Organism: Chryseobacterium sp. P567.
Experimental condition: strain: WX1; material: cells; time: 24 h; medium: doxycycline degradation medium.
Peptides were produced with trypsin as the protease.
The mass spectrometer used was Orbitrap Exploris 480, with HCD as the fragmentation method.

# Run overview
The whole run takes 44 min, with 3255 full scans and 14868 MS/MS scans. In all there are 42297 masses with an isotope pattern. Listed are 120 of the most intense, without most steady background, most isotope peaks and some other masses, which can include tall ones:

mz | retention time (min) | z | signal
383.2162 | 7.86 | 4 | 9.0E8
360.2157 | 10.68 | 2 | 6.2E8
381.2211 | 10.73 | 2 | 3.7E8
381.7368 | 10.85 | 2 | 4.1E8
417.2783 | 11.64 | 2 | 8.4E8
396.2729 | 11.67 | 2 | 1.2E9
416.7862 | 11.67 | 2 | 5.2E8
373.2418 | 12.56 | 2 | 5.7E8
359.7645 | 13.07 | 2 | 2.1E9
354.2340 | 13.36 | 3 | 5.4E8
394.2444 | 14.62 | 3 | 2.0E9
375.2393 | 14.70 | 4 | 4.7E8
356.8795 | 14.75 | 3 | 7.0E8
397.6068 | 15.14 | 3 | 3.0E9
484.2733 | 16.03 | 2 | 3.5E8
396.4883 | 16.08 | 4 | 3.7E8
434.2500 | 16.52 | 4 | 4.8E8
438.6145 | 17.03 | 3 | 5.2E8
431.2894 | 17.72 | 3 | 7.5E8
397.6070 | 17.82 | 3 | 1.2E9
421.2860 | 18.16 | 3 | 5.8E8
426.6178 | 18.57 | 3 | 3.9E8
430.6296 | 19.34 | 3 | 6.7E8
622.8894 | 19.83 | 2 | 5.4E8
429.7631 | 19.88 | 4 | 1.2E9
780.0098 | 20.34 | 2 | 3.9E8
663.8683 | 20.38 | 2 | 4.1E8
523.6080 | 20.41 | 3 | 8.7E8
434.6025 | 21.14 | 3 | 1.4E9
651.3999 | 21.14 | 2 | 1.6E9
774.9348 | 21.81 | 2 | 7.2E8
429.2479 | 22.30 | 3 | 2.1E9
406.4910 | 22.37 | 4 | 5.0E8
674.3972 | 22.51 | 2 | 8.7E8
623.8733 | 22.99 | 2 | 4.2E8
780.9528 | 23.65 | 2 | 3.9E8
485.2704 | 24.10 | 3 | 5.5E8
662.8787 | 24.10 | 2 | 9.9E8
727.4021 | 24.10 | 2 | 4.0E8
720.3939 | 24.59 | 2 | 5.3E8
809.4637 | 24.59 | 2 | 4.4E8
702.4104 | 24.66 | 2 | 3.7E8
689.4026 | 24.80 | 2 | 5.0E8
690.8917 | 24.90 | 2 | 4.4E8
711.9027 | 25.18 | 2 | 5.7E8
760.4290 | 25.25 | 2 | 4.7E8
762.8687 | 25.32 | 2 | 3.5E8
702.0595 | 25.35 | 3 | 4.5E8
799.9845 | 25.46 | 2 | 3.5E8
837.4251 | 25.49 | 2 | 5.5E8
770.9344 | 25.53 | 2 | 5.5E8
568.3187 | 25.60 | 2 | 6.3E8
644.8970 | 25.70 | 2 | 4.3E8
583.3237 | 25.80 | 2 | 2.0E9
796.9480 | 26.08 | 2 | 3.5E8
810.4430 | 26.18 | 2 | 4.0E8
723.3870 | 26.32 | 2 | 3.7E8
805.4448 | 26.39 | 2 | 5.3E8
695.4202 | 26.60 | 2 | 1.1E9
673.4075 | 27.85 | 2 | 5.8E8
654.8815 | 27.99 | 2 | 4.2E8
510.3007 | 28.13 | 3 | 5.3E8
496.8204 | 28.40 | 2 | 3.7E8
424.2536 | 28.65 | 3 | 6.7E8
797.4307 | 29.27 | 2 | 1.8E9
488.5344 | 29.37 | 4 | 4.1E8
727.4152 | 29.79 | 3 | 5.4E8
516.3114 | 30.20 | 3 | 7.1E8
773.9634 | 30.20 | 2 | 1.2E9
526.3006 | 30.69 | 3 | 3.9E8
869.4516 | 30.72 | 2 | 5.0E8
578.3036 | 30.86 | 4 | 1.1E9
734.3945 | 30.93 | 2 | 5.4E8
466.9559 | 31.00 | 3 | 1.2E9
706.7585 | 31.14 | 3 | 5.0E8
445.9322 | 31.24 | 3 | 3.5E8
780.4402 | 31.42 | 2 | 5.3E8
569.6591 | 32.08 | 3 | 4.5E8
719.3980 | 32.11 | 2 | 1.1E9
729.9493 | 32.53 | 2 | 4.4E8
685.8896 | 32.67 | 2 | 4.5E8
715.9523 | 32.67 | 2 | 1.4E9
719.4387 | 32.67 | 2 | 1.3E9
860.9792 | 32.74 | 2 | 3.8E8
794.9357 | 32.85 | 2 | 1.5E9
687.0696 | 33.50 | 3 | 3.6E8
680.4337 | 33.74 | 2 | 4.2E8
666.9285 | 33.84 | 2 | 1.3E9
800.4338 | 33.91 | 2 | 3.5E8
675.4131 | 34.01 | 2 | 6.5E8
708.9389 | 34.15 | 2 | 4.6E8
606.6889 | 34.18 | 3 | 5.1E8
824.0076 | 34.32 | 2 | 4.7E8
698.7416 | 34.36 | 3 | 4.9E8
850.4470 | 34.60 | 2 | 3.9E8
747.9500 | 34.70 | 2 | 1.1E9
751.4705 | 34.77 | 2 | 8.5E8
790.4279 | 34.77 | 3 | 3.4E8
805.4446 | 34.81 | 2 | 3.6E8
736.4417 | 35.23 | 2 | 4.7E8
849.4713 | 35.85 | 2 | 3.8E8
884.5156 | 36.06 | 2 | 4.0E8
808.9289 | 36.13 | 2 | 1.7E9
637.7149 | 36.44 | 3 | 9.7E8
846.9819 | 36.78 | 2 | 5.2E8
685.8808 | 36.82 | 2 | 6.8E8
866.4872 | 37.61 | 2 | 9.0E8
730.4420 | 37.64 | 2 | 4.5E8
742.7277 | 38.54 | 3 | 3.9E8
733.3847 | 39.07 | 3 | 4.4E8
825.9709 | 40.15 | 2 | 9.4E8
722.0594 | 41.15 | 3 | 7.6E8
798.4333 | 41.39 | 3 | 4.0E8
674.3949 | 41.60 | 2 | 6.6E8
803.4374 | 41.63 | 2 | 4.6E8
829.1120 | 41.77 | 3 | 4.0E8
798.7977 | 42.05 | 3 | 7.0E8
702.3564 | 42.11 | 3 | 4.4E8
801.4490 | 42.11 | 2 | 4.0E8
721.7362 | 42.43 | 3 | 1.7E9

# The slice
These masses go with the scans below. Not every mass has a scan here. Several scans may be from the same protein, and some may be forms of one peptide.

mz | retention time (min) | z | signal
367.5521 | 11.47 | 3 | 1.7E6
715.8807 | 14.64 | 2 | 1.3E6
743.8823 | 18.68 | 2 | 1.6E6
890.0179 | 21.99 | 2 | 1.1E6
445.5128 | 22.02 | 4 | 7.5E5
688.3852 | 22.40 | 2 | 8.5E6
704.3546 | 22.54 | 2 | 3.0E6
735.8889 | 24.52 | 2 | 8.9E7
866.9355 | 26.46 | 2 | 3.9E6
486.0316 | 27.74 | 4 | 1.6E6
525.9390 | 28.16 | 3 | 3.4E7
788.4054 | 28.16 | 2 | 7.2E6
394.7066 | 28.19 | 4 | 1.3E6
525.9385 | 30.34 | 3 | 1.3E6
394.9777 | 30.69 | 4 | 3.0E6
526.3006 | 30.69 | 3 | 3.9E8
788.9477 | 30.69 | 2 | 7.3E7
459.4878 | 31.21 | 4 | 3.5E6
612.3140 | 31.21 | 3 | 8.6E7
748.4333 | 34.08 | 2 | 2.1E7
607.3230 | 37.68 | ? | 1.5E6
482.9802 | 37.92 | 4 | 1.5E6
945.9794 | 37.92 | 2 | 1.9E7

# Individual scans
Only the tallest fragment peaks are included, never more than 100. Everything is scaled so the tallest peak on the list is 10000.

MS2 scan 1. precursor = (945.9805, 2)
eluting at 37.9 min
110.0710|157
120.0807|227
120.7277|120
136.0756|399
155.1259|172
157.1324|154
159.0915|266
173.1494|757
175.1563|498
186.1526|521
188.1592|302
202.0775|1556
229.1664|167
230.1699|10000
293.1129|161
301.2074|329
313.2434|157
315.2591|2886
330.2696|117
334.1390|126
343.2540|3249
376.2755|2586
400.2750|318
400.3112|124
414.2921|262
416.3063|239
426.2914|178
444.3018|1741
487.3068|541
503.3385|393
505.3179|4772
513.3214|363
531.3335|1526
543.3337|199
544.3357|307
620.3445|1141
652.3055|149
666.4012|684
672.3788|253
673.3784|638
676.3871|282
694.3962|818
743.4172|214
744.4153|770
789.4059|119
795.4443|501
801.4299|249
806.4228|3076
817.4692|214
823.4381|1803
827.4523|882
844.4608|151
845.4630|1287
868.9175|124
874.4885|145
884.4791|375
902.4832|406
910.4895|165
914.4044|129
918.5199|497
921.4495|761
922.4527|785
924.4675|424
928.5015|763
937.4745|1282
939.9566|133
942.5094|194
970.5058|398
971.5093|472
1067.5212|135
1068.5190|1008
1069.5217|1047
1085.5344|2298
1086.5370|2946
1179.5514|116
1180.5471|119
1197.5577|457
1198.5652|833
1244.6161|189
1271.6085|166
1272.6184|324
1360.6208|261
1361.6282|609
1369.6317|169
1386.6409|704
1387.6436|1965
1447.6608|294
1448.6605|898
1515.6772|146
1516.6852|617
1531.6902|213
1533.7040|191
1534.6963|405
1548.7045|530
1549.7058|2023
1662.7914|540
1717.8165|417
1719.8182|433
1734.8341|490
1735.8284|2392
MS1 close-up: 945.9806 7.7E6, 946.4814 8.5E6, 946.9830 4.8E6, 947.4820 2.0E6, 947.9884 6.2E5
Likeliest peptide: [+229.1629]-ITSYEFDWDEK[+229.1629] 0.99
Source protein: S9 family peptidase (EU348_11230, A0A411DMX8, Chryseobacterium indologenes)
Peaks accounted for: intact tag (230.1699), y2+ (505.3179), b1+ (343.2540), y4+ (806.4228), b7+ isotope (1086.5370), a1+ (315.2591), y1+ (376.2755), b7+ (1085.5344), b5+ (823.4381), b2+ (444.3018), b3+ (531.3335), p-NH3++ (937.4745), y3+ (620.3445), y6+ isotope (1069.5217), y6+ (1068.5190), b4+ (694.3962), y5+ isotope (922.4527), y5+ (921.4495), b9+ (1386.6409), a4+ (666.4012), y2-H2O+ (487.3068), y10+ (1548.7045), a5+ (795.4443), b6+ isotope (971.5093), y7+ (1197.5577), Y immonium (136.0756), b6+ (970.5058), a3+ (503.3385), b3-H2O+ (513.3214), y9+ (1447.6608), b4-H2O+ (676.3871), W immonium (159.0915), y8+ (1360.6208), a2+ (416.3063), F immonium (120.0807), y10-NH3+ (1531.6902), a6+ (942.5094), b2-H2O+ (426.2914), b8+ (1271.6085), YE internal (293.1129), b10+ (1515.6772), b7-H2O+ (1067.5212), y7-H2O+ isotope (1180.5471), y7-H2O+ (1179.5514)

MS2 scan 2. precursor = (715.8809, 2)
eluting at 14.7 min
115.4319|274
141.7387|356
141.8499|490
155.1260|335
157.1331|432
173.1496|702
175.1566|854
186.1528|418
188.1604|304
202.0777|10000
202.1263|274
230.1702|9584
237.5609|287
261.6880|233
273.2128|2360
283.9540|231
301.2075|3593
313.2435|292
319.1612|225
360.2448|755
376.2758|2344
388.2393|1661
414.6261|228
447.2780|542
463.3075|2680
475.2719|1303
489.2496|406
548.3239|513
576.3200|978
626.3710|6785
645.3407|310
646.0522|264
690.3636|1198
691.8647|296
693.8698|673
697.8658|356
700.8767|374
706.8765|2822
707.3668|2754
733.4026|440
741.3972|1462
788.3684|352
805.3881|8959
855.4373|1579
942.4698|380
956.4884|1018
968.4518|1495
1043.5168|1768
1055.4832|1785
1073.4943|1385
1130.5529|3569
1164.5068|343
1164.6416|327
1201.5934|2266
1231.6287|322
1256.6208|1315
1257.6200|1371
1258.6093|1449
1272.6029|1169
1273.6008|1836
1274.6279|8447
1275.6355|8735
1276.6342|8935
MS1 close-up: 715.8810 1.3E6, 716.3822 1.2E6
Likeliest peptide: [+229.1629]-ASSTNDYSK[+229.1629] 0.99
Source protein: S9 family peptidase (EU348_11230, A0A411DMX8, Chryseobacterium indologenes)
Peaks accounted for: intact tag (230.1702), b6+ (805.3881), y3+ (626.3710), b1+ (301.2075), y8+ (1130.5529), p-H2O++ (706.8765), p-NH3++ (707.3668), y2+ (463.3075), a1+ (273.2128), y1+ (376.2758), b8+ (1055.4832), y7+ (1043.5168), b2+ (388.2393), y5+ (855.4373), b7+ (968.4518), y4+ (741.3972), b3+ (475.2719), b5+ (690.3636), y6+ (956.4884), b4+ (576.3200), a2+ (360.2448), a3+ (447.2780), a4+ (548.3239), b6-NH3+ (788.3684)

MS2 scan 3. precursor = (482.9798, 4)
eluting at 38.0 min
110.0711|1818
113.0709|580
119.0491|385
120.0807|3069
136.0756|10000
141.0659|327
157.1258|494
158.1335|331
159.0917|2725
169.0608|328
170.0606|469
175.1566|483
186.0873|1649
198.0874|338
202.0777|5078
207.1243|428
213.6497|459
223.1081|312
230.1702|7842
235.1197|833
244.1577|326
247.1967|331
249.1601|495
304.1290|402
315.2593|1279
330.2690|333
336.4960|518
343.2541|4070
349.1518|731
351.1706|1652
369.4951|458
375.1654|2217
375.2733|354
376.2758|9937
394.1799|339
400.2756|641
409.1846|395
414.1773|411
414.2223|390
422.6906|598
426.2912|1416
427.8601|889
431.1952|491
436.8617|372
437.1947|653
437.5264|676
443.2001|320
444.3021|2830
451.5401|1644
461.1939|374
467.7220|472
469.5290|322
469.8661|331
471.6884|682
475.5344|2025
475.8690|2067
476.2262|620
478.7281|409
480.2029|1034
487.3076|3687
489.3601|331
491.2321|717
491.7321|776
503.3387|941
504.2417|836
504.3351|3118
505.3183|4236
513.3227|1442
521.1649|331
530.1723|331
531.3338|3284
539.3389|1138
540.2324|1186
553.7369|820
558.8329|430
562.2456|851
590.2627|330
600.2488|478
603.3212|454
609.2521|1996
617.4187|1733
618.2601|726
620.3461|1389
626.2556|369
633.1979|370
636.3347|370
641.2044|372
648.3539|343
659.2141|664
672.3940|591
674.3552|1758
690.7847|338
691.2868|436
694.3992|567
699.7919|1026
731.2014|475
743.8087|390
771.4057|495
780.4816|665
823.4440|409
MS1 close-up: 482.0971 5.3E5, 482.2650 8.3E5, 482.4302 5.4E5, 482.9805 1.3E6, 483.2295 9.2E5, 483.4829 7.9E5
Relative to scan 1, the neutral mass is about 37.94 Da heavier. The peaks in common include scan 1's b1+, b2+, b3+, b4+, b5+, y1+, y2+ and y3+.
Likeliest peptide: [+229.1629]-ITSYEFDWDEK[+229.1629] and a calcium ion in place of two protons (+37.947 Da), position not fixed by the fragments 0.90
Source protein: S9 family peptidase (EU348_11230, A0A411DMX8, Chryseobacterium indologenes)
Peaks accounted for: Y immonium (136.0756), y1+ (376.2758), intact tag (230.1702), y2+ (505.3183), b1+ (343.2541), y2-H2O+ (487.3076), b3+ (531.3338), F immonium (120.0807), b2+ (444.3021), W immonium (159.0917), y7-H2O++ (609.2521), b3-H2O+ (513.3227), b2-H2O+ (426.2912), y3+ (620.3461), a1+ (315.2593), y5++ (480.2029), y8++ (699.7919), a3+ (503.3387), y6++ (553.7369), y7++ (618.2601), y5-NH3++ (471.6884), b4+ (694.3992), y3-NH3+ (603.3212), y8-H2O++ isotope (691.2868), p-NH3++++ (478.7281), b5+ (823.4440), y8-H2O++ (690.7847), y2-H2O++ (244.1577)

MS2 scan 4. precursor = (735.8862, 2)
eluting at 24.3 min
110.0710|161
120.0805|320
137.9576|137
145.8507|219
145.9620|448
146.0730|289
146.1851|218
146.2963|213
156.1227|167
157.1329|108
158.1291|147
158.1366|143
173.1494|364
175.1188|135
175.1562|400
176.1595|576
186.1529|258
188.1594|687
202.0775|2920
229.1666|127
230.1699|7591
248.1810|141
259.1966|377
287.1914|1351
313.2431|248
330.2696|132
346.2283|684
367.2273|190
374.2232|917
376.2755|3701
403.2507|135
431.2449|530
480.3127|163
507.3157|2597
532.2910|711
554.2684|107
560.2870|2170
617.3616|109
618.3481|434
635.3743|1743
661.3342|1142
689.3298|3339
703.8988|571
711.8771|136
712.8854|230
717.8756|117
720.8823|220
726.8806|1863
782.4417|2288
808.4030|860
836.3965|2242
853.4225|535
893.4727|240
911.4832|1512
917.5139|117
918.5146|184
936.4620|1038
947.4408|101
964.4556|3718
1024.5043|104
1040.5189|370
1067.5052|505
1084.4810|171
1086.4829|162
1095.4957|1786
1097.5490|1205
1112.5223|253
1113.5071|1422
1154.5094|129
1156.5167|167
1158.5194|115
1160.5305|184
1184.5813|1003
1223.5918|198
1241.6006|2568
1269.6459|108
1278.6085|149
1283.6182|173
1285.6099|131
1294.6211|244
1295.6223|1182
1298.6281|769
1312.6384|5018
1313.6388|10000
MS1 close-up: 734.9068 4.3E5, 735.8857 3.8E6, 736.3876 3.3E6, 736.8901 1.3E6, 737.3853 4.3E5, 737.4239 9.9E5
Likeliest peptide: [+229.1629]-GSGEEFQMK[+229.1629] 0.99
Source protein: AIM24 family protein (EG352_08445, A0AAD0YXX0, Chryseobacterium indologenes)
Peaks accounted for: intact tag (230.1699), b7+ (964.4556), y1+ (376.2755), b5+ (689.3298), y2+ (507.3157), y4+ (782.4417), b6+ (836.3965), b4+ (560.2870), p-H2O++ (726.8806), b8+ (1095.4957), y3+ (635.3743), y5+ (911.4832), b1+ (287.1914), y7+ (1097.5490), a5+ (661.3342), a7+ (936.4620), y8+ (1184.5813), b2+ (374.2232), a6+ (808.4030), a4+ (532.2910), a2+ (346.2283), b3+ (431.2449), a8+ (1067.5052), y3-NH3+ (618.3481), a1+ (259.1966), y6+ (1040.5189), F immonium (120.0805), y5-H2O+ (893.4727), a3+ (403.2507), y3-H2O+ (617.3616)

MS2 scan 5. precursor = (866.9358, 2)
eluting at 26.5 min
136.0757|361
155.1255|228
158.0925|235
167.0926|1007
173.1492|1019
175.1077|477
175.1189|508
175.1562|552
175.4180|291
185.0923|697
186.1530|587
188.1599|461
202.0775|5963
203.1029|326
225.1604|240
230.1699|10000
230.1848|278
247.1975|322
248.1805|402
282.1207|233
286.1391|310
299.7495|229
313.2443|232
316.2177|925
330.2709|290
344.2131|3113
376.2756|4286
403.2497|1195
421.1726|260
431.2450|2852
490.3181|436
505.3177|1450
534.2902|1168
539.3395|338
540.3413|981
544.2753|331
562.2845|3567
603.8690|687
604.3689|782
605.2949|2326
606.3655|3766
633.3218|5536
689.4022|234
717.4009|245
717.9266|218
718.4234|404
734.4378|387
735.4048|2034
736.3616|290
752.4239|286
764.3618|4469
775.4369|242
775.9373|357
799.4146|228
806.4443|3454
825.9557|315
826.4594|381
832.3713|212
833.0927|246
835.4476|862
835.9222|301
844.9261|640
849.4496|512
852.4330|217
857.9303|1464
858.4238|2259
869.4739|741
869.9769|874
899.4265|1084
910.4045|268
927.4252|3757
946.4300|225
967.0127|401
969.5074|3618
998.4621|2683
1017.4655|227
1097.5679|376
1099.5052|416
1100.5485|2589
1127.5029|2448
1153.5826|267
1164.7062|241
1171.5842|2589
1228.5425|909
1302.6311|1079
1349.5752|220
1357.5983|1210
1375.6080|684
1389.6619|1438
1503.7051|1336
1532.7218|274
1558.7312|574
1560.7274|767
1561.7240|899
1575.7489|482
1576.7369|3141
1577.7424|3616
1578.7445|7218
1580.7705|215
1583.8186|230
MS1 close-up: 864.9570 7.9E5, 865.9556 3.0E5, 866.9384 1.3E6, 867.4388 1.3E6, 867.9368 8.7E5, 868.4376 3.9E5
Likeliest peptide: [+229.1629]-NSMAMYAETEK[+229.1629] 0.99
Source protein: S9 family peptidase (EU348_11230, A0A411DMX8, Chryseobacterium indologenes)
Peaks accounted for: intact tag (230.1699), b4+ (633.3218), b5+ (764.3618), y1+ (376.2756), y3+ (606.3655), b6+ (927.4252), y6+ (969.5074), b3+ (562.2845), y5+ (806.4443), b1+ (344.2131), b2+ (431.2450), b7+ (998.4621), y7+ (1100.5485), y8+ (1171.5842), b8+ (1127.5029), p-NH3++ (858.4238), y4+ (735.4048), p-H2O++ (857.9303), y2+ (505.3177), y10+ (1389.6619), b10+ (1357.5983), a2+ (403.2497), a3+ (534.2902), a6+ (899.4265), y9+ (1302.6311), a1+ (316.2177), b9+ (1228.5425), a8+ (1099.5052), Y immonium (136.0757), b3-H2O+ (544.2753), b6-NH3+ (910.4045), y8-H2O+ (1153.5826), y4-H2O+ (717.4009)

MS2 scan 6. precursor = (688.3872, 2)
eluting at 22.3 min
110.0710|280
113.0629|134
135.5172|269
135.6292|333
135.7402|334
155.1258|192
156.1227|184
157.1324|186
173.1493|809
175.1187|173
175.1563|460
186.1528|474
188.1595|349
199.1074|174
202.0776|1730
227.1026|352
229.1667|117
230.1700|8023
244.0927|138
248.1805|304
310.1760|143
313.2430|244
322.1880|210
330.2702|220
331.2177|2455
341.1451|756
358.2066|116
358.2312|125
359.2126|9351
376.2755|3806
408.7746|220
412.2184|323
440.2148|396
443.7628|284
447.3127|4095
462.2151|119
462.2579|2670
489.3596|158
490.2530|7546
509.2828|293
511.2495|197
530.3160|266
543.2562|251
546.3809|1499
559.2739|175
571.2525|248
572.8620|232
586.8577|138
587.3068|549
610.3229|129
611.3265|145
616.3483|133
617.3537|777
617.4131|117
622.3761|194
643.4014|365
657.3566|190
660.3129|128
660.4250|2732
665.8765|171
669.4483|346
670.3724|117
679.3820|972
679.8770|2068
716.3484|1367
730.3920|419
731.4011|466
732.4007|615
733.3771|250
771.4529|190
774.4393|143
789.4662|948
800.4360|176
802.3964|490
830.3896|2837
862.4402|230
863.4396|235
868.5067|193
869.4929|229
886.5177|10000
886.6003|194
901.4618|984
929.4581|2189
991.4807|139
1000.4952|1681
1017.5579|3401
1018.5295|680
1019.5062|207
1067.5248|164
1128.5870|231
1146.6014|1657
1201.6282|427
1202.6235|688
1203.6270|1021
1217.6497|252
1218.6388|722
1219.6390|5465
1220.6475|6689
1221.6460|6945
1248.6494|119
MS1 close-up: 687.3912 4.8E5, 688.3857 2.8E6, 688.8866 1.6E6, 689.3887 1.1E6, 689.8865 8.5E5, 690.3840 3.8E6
Likeliest peptide: [+229.1629]-EMPENVAK[+229.1629] 0.99
Source protein: S9 family peptidase (EU348_11230, A0A411DMX8, Chryseobacterium indologenes)
Peaks accounted for: y6+ (886.5177), b1+ (359.2126), intact tag (230.1700), b2+ (490.2530), y2+ (447.3127), y1+ (376.2755), y7+ (1017.5579), b5+ (830.3896), y4+ (660.4250), a2+ (462.2579), a1+ (331.2177), b6+ (929.4581), p-NH3++ (679.8770), b7+ (1000.4952), y3+ (546.3809), b4+ (716.3484), a6+ (901.4618), p-H2O++ (679.3820), y5+ (789.4662), PEN internal (341.1451), b3+ (587.3068), a5+ (802.3964), PENV internal (440.2148), y4-NH3+ (643.4014), PE internal (227.1026), y7++ (509.2828), y6++ (443.7628), y6-NH3+ (869.4929), PENVA internal (511.2495), y6-H2O+ (868.5067), y5-H2O+ (771.4529), PE-CO internal (199.1074), EN internal (244.0927)

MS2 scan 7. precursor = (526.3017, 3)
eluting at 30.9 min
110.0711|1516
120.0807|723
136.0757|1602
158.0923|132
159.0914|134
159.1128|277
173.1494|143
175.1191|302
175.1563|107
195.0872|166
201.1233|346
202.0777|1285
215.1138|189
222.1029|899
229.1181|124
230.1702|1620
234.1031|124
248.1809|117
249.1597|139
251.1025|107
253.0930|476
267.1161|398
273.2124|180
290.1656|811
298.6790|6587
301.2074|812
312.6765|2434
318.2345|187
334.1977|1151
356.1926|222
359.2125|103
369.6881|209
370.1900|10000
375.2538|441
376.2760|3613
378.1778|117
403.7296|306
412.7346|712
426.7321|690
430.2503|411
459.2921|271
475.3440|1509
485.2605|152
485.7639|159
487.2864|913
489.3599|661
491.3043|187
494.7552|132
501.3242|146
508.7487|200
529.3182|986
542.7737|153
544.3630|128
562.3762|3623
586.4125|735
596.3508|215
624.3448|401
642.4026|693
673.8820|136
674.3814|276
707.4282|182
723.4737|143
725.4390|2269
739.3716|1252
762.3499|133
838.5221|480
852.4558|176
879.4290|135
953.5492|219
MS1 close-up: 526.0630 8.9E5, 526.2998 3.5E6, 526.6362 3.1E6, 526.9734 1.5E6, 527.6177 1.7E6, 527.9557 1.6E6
Likeliest peptide: [+229.1629]-AWHDLYSVK[+229.1629] 0.99
Source protein: S9 family peptidase (EU348_11230, A0A411DMX8, Chryseobacterium indologenes)
Peaks accounted for: b4++ (370.1900), y3+ (562.3762), y1+ (376.2760), b3++ (312.6765), y4+ (725.4390), intact tag (230.1702), Y immonium (136.0757), H immonium (110.0711), y2+ (475.3440), b4+ (739.3716), b2+ (487.2864), b1+ (301.2074), b5++ (426.7321), y5+ (838.5221), HD internal (253.0930), b3+ (624.3448), DL-CO internal (201.1233), a2+ (459.2921), y6+ (953.5492), a3+ (596.3508), y4-H2O+ (707.4282), a1+ (273.2124), b5+ (852.4558), b7-H2O++ (542.7737), W immonium (159.0914), y3-H2O+ (544.3630), DL internal (229.1181), YS internal (251.1025)

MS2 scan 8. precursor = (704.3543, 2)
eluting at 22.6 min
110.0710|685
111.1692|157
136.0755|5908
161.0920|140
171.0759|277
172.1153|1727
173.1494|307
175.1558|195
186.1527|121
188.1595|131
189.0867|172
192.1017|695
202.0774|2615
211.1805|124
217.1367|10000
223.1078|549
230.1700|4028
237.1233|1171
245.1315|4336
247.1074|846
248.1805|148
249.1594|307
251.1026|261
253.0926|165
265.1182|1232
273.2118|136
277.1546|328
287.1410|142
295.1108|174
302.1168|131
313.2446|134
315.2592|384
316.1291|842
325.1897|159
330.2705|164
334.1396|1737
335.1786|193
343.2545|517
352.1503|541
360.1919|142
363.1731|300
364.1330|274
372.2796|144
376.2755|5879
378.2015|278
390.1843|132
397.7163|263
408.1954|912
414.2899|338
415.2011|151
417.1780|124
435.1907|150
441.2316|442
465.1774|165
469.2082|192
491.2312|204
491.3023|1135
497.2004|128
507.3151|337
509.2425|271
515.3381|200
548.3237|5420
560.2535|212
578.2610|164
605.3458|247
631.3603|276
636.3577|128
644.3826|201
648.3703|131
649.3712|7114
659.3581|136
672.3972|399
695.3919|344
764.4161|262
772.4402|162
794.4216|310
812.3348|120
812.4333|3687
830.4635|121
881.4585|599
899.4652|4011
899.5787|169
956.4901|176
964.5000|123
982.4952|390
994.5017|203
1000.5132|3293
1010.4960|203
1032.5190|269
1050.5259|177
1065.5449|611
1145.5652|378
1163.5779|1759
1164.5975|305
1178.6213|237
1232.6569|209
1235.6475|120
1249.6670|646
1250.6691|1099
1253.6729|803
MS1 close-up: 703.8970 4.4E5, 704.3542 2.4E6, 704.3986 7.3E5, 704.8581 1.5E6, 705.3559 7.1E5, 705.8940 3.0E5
Likeliest peptide: MIYTSYTGDK[+229.1629] 0.99
Source protein: S9 family peptidase (EU348_11230, A0A411DMX8, Chryseobacterium indologenes)
Peaks accounted for: a2+ (217.1367), y4+ (649.3712), Y immonium (136.0755), y1+ (376.2755), y3+ (548.3237), b2+ (245.1315), intact tag (230.1700), y6+ (899.4652), y5+ (812.4333), y7+ (1000.5132), y8+ (1163.5779), YTS-H2O internal (334.1396), YT internal (265.1182), YT-CO internal (237.1233), y2+ (491.3023), b3+ (408.1954), YT-H2O internal (247.1074), y6-H2O+ (881.4585), SY-CO internal (223.1078), YTS internal (352.1503), y6-H2O++ (441.2316), y7-H2O+ (982.4952), y8-H2O+ (1145.5652), IY internal (277.1546), y5-H2O+ (794.4216), IY-CO internal (249.1594), IYT internal (378.2015), TS-H2O internal (171.0759), y4-H2O+ (631.3603), b4+ (509.2425), y5-H2O++ (397.7163), SY internal (251.1026), b4-H2O+ (491.2312), TS internal (189.0867), b5-H2O+ (578.2610), IYT-H2O internal (360.1919), TS-CO internal (161.0920), b3-H2O+ (390.1843)

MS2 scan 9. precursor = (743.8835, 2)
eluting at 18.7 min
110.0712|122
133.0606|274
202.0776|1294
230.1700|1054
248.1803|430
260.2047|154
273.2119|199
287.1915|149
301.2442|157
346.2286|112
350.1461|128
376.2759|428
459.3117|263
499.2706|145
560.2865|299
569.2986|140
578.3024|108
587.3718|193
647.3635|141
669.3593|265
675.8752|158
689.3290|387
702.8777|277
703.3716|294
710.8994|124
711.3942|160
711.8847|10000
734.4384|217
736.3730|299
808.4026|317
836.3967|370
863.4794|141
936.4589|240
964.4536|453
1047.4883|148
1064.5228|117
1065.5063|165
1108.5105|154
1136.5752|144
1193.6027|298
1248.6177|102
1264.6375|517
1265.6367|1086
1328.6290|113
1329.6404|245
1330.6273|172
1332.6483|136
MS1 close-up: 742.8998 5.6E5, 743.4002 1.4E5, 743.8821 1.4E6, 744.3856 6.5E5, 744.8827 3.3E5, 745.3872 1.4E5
Relative to scan 4, the neutral mass is about 15.99 Da heavier. The peaks in common include that scan's b1+, b4+, b5+, b6+, b7+ and y1+.
Likeliest peptide: [+229.1629]-GSGEEFQM[+15.9949]K[+229.1629] 0.90
Source protein: AIM24 family protein (EG352_08445, A0AAD0YXX0, Chryseobacterium indologenes)
Peaks accounted for: p-CH4SO++ (711.8847), intact tag (230.1700), b7+ (964.4536), y1+ (376.2759), b5+ (689.3290), b6+ (836.3967), a6+ (808.4026), b4+ (560.2865), y2-CH4SO+ (459.3117), a7+ (936.4589), y4-CH4SO+ (734.4384), y3-CH4SO+ (587.3718), b1+ (287.1915), b8-CH4SO+ (1047.4883), y8-CH4SO+ (1136.5752), y5-CH4SO+ (863.4794), a2+ (346.2286)

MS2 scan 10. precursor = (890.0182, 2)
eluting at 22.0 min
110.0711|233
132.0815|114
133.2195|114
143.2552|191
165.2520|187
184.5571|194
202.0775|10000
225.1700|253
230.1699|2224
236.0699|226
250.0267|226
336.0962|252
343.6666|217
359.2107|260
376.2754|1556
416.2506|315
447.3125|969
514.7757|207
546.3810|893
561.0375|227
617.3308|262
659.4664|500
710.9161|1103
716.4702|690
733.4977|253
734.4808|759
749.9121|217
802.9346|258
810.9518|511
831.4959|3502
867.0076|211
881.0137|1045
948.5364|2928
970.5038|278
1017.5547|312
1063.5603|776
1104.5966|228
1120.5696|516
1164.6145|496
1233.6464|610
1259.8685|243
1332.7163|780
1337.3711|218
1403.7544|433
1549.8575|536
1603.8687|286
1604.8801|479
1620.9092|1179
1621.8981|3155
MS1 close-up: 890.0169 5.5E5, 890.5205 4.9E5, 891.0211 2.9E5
Likeliest peptide: [+229.1629]-EK[+229.1629]N[+0.9840]C[+57.0215]EIVAK[+229.1629] 0.99
Source protein: Small ribosomal subunit protein bS6 (rpsF, A0A1Z3W1I8, Chryseobacterium indologenes)
Peaks accounted for: b3+ (831.4959), y6+ (948.5364), intact tag (230.1699), y1+ (376.2754), y8++ (710.9161), p-H2O++ (881.0137), y2+ (447.3125), y3+ (546.3810), b7+ (1332.7163), y7+ (1063.5603), b2+ (716.4702), b6+ (1233.6464), b5+ (1120.5696), y4+ (659.4664), b8+ (1403.7544), b6++ (617.3308), b1+ (359.2107)

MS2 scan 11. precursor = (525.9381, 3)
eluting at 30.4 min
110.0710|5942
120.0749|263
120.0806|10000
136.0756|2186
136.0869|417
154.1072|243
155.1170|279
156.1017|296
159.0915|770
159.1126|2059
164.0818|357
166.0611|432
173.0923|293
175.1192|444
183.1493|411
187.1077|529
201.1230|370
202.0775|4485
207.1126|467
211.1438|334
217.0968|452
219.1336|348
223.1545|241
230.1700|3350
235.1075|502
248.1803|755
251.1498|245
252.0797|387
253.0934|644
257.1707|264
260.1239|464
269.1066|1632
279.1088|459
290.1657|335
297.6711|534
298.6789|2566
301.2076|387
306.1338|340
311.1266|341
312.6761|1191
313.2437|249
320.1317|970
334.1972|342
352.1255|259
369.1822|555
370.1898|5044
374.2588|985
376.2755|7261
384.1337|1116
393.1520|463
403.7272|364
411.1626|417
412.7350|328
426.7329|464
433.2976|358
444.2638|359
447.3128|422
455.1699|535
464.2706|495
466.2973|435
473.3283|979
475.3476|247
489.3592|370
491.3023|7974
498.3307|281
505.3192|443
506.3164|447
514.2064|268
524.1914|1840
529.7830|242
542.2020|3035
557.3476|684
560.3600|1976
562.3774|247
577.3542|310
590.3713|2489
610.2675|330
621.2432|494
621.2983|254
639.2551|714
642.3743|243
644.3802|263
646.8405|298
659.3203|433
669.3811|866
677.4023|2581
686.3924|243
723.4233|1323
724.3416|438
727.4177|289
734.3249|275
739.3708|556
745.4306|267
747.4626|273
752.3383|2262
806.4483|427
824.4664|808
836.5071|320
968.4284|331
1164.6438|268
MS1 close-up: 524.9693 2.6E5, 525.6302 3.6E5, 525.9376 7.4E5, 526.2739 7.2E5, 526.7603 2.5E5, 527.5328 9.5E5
Likeliest peptide: MHDASPLFSVDK[+229.1629] 0.99
Source protein: S9 family peptidase (EU348_11230, A0A411DMX8, Chryseobacterium indologenes)
Peaks accounted for: F immonium (120.0806), y2+ (491.3023), y1+ (376.2755), H immonium (110.0710), intact tag (230.1700), b5+ (542.2020), y4+ (677.4023), y3+ (590.3713), b7+ (752.3383), SV-CO internal (159.1126), b5-H2O+ (524.1914), b2+ (269.1066), b3+ (384.1337), b6++ (320.1317), y5+ (824.4664), b6+ (639.2551), HD internal (253.0934), b4+ (455.1699), SV internal (187.1077), FS internal (235.1075), b6-H2O+ (621.2432), FS-CO internal (207.1126), FS-H2O internal (217.0968), a7+ (724.3416), HDAS internal (411.1626), PL-CO internal (183.1493), b6-H2O++ (311.1266), PL internal (211.1438), b9-H2O+ (968.4284), y5++ (412.7350), b7-H2O+ (734.3249), a5+ (514.2064)

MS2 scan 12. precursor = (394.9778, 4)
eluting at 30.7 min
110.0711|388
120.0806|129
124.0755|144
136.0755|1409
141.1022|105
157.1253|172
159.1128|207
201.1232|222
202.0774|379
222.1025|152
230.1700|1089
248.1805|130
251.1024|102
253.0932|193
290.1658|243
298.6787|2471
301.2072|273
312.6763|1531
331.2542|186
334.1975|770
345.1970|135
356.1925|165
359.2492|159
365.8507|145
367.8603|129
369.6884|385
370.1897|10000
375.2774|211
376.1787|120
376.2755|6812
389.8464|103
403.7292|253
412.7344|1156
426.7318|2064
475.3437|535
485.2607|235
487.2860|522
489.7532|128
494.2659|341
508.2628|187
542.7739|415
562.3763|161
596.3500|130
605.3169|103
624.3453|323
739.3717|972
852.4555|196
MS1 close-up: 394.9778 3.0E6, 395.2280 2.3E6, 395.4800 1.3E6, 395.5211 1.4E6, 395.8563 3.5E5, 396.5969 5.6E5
The same neutral mass as scan 7, at another charge and at about the same time. Recurring here: scan 7's b3++, b4+, b4++, b5+, b5++, y1+, y2+ and y3+.
Likeliest peptide: [+229.1629]-AWHDLYSVK[+229.1629] 0.99
Source protein: S9 family peptidase (EU348_11230, A0A411DMX8, Chryseobacterium indologenes)
Peaks accounted for: b4++ (370.1897), y1+ (376.2755), b5++ (426.7318), b3++ (312.6763), Y immonium (136.0755), intact tag (230.1700), b4+ (739.3717), y2+ (475.3437), b2+ (487.2860), b7-H2O++ (542.7739), H immonium (110.0711), b3+ (624.3453), b1+ (301.2072), b5+ (852.4555), HD internal (253.0932), b6++ (508.2628), y3+ (562.3763), y1-NH3+ (359.2492), a3+ (596.3500), YS internal (251.1024)

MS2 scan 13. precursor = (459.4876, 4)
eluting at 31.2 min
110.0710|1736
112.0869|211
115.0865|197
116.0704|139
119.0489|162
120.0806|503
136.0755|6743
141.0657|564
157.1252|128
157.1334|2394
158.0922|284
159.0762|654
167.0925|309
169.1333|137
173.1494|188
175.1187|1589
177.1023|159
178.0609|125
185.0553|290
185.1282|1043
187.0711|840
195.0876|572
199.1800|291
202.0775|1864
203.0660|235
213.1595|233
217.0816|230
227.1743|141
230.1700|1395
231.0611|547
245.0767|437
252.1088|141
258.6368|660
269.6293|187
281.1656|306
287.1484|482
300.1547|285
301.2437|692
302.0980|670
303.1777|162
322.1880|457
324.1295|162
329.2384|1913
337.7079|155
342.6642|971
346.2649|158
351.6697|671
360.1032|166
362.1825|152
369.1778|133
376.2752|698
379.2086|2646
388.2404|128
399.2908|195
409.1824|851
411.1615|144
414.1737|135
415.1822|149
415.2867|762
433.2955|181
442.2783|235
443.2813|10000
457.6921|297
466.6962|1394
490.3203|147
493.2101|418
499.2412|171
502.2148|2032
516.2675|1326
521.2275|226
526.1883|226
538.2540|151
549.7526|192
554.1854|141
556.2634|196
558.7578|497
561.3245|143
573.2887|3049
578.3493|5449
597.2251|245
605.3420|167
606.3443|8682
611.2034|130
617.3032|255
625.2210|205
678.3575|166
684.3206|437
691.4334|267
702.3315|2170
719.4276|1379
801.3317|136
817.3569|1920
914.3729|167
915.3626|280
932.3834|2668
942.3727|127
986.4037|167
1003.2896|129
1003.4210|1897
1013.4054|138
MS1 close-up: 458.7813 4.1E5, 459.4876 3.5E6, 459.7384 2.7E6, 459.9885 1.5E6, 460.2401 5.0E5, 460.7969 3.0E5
Likeliest peptide: [+229.1629]-VNYILADDEGHGFR 0.99
Source protein: S9 family peptidase (EU348_11230, A0A411DMX8, Chryseobacterium indologenes)
Peaks accounted for: b2+ (443.2813), b3+ (606.3443), Y immonium (136.0755), a3+ (578.3493), y5+ (573.2887), y8+ (932.3834), y3+ (379.2086), LA-CO internal (157.1334), y6+ (702.3315), y9++ (502.2148), y7+ (817.3569), b1+ (329.2384), y9+ (1003.4210), H immonium (110.0710), y1+ (175.1187), intact tag (230.1700), y8++ (466.6962), b4+ (719.4276), y4+ (516.2675), LA internal (185.1282), y6-H2O++ (342.6642), y7++ (409.1824), AD internal (187.0711), a2+ (415.2867), a1+ (301.2437), y6++ (351.6697), ADD internal (302.0980), y4++ (258.6368), AD-CO internal (159.0762), GH internal (195.0876), DD internal (231.0611), F immonium (120.0806), y10++ (558.7578), y5++ (287.1484), y2+ (322.1880), y6-H2O+ (684.3206), DE internal (245.0767), y9-H2O++ (493.2101), GH-CO internal (167.0925), y8-H2O++ (457.6921), IL-CO internal (199.1800), LAD internal (300.1547), y1-NH3+ (158.0922), y8-NH3+ (915.3626), a4+ (691.4334), DD-CO internal (203.0660), DE-CO internal (217.0816), R-NH3 immonium (112.0869), y5-NH3+ (556.2634), y10-H2O++ (549.7526), y4-NH3+ (499.2412), y8-H2O+ (914.3729), y9-NH3+ (986.4037), DDE internal (360.1032), EGH internal (324.1295), y3-NH3+ (362.1825), LADD internal (415.1822), GHG internal (252.1088), IL internal (227.1743)

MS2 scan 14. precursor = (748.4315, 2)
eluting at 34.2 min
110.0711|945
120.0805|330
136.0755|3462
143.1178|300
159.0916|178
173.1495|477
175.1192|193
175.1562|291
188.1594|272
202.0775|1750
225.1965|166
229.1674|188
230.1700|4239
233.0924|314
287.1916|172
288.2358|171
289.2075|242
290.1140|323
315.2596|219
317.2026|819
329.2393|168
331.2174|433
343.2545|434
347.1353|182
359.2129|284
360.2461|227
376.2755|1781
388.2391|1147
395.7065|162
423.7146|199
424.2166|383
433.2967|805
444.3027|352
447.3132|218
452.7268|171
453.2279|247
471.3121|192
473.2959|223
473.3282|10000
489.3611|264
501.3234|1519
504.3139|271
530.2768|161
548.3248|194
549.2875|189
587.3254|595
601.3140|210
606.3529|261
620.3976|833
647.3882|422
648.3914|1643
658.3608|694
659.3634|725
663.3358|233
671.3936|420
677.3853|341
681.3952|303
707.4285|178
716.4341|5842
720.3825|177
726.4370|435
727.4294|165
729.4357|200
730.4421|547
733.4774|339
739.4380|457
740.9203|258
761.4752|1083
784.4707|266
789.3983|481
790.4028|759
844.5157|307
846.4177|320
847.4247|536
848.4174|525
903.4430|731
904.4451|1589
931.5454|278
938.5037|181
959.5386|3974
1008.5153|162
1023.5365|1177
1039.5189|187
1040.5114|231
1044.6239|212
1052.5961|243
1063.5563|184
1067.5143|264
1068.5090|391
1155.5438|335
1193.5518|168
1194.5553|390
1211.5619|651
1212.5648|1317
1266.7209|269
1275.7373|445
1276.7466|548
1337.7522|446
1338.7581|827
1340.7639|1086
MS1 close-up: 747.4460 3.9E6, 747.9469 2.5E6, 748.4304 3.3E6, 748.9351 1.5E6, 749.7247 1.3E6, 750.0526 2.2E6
Likeliest peptide: [+229.1629]-SALFLM[+15.9949]DPK[+229.1629] 0.98
Source protein: S9 family peptidase (EU348_11230, A0A411DMX8, Chryseobacterium indologenes)
Peaks accounted for: y2+ (473.3282), p-CH4SO++ (716.4341), intact tag (230.1700), b7-CH4SO+ (959.5386), y1+ (376.2755), b4+ (648.3914), b3+ (501.3234), b7+ (1023.5365), b2+ (388.2391), b5+ (761.4752), a4+ (620.3976), b1+ (317.2026), y4-CH4SO+ (671.3936), a5+ (733.4774), F immonium (120.0805), b6-CH4SO+ (844.5157), y6-CH4SO+ (931.5454), y5-CH4SO+ (784.4707), a1+ (289.2075), a2+ (360.2461), y7-CH4SO+ (1044.6239)

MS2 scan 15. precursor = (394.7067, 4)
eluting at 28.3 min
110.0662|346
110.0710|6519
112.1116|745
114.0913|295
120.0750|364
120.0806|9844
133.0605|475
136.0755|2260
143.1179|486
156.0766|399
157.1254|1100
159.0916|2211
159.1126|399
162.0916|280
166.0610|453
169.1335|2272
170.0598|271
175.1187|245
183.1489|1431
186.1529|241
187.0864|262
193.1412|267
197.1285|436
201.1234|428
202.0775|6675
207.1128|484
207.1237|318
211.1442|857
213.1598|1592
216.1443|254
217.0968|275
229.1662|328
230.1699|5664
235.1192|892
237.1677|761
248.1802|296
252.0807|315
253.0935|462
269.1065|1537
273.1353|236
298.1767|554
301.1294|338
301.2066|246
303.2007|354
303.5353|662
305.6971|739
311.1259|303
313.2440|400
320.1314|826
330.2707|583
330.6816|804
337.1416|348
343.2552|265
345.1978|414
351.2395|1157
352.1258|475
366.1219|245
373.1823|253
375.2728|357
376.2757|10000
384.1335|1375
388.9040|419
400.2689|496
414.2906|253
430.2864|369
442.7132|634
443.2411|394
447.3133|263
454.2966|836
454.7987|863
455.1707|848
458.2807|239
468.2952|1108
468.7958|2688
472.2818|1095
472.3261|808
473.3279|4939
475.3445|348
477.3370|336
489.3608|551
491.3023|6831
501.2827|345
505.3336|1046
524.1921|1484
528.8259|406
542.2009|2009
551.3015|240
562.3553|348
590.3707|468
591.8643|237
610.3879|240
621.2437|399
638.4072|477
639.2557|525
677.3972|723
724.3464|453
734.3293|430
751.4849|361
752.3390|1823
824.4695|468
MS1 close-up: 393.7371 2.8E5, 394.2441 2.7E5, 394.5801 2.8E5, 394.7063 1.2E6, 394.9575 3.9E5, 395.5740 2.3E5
The same neutral mass as scan 11, in a different charge state, but 2 min earlier. The peaks in common include that scan's b6+, b6++, b7+, y1+, y2+, y3+, y4+ and y5+.
Likeliest peptide: MHDASPLFSVDK[+229.1629] 0.99
Source protein: S9 family peptidase (EU348_11230, A0A411DMX8, Chryseobacterium indologenes)
Peaks accounted for: y1+ (376.2757), F immonium (120.0806), y2+ (491.3023), H immonium (110.0710), intact tag (230.1699), b5+ (542.2009), b7+ (752.3390), b2+ (269.1065), b5-H2O+ (524.1921), PL-CO internal (183.1489), b3+ (384.1335), PL internal (211.1442), b4+ (455.1707), b6++ (320.1314), y4+ (677.3972), SPL internal (298.1767), b6+ (639.2557), y3+ (590.3707), y5+ (824.4695), HD internal (253.0935), a7+ (724.3464), b7-H2O+ (734.3293), b6-H2O+ (621.2437), b6-H2O++ (311.1259), b3-H2O+ (366.1219)

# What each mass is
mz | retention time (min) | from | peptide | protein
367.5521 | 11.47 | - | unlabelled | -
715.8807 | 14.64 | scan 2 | [+229.1629]-ASSTNDYSK[+229.1629] | S9 family peptidase (A0A411DMX8)
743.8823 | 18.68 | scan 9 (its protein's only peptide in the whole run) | [+229.1629]-GSGEEFQM[+15.9949]K[+229.1629] | AIM24 family protein (A0AAD0YXX0) (rests on one peptide)
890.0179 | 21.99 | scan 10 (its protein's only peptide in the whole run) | [+229.1629]-EK[+229.1629]N[+0.9840]C[+57.0215]EIVAK[+229.1629] | rpsF (rests on one peptide)
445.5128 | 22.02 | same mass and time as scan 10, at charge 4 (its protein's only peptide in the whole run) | [+229.1629]-EK[+229.1629]N[+0.9840]C[+57.0215]EIVAK[+229.1629] | rpsF (rests on one peptide)
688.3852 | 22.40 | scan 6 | [+229.1629]-EMPENVAK[+229.1629] | S9 family peptidase (A0A411DMX8)
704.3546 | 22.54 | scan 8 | MIYTSYTGDK[+229.1629] | S9 family peptidase (A0A411DMX8)
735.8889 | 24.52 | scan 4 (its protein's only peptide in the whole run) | [+229.1629]-GSGEEFQMK[+229.1629] | AIM24 family protein (A0AAD0YXX0) (rests on one peptide)
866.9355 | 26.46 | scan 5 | [+229.1629]-NSMAMYAETEK[+229.1629] | S9 family peptidase (A0A411DMX8)
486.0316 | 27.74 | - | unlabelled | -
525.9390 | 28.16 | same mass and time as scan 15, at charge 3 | MHDASPLFSVDK[+229.1629] | S9 family peptidase (A0A411DMX8)
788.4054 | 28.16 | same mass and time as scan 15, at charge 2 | MHDASPLFSVDK[+229.1629] | S9 family peptidase (A0A411DMX8)
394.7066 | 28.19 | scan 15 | MHDASPLFSVDK[+229.1629] | S9 family peptidase (A0A411DMX8)
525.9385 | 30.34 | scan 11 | MHDASPLFSVDK[+229.1629] | S9 family peptidase (A0A411DMX8)
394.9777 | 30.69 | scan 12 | [+229.1629]-AWHDLYSVK[+229.1629] | S9 family peptidase (A0A411DMX8)
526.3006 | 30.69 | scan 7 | [+229.1629]-AWHDLYSVK[+229.1629] | S9 family peptidase (A0A411DMX8)
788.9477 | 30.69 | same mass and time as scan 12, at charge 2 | [+229.1629]-AWHDLYSVK[+229.1629] | S9 family peptidase (A0A411DMX8)
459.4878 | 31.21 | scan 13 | [+229.1629]-VNYILADDEGHGFR | S9 family peptidase (A0A411DMX8)
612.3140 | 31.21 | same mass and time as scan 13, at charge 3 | [+229.1629]-VNYILADDEGHGFR | S9 family peptidase (A0A411DMX8)
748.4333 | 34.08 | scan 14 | [+229.1629]-SALFLM[+15.9949]DPK[+229.1629] | S9 family peptidase (A0A411DMX8)
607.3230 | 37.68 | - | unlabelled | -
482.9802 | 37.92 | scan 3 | [+229.1629]-ITSYEFDWDEK[+229.1629] and a calcium ion in place of two protons (+37.947 Da), position not fixed by the fragments | S9 family peptidase (A0A411DMX8)
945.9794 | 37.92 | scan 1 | [+229.1629]-ITSYEFDWDEK[+229.1629] | S9 family peptidase (A0A411DMX8)

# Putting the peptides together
- Scans 1, 2, 3, 5, 6, 7, 8, 11, 12, 13, 14 and 15: 9 peptides of S9 family peptidase (EU348_11230, A0A411DMX8, Chryseobacterium indologenes). These scans cover residues 158-166, 182-192, 251-259, 288-297, 326-334, 557-568, 603-616, 620-630 and 643-650 of its 677 residues.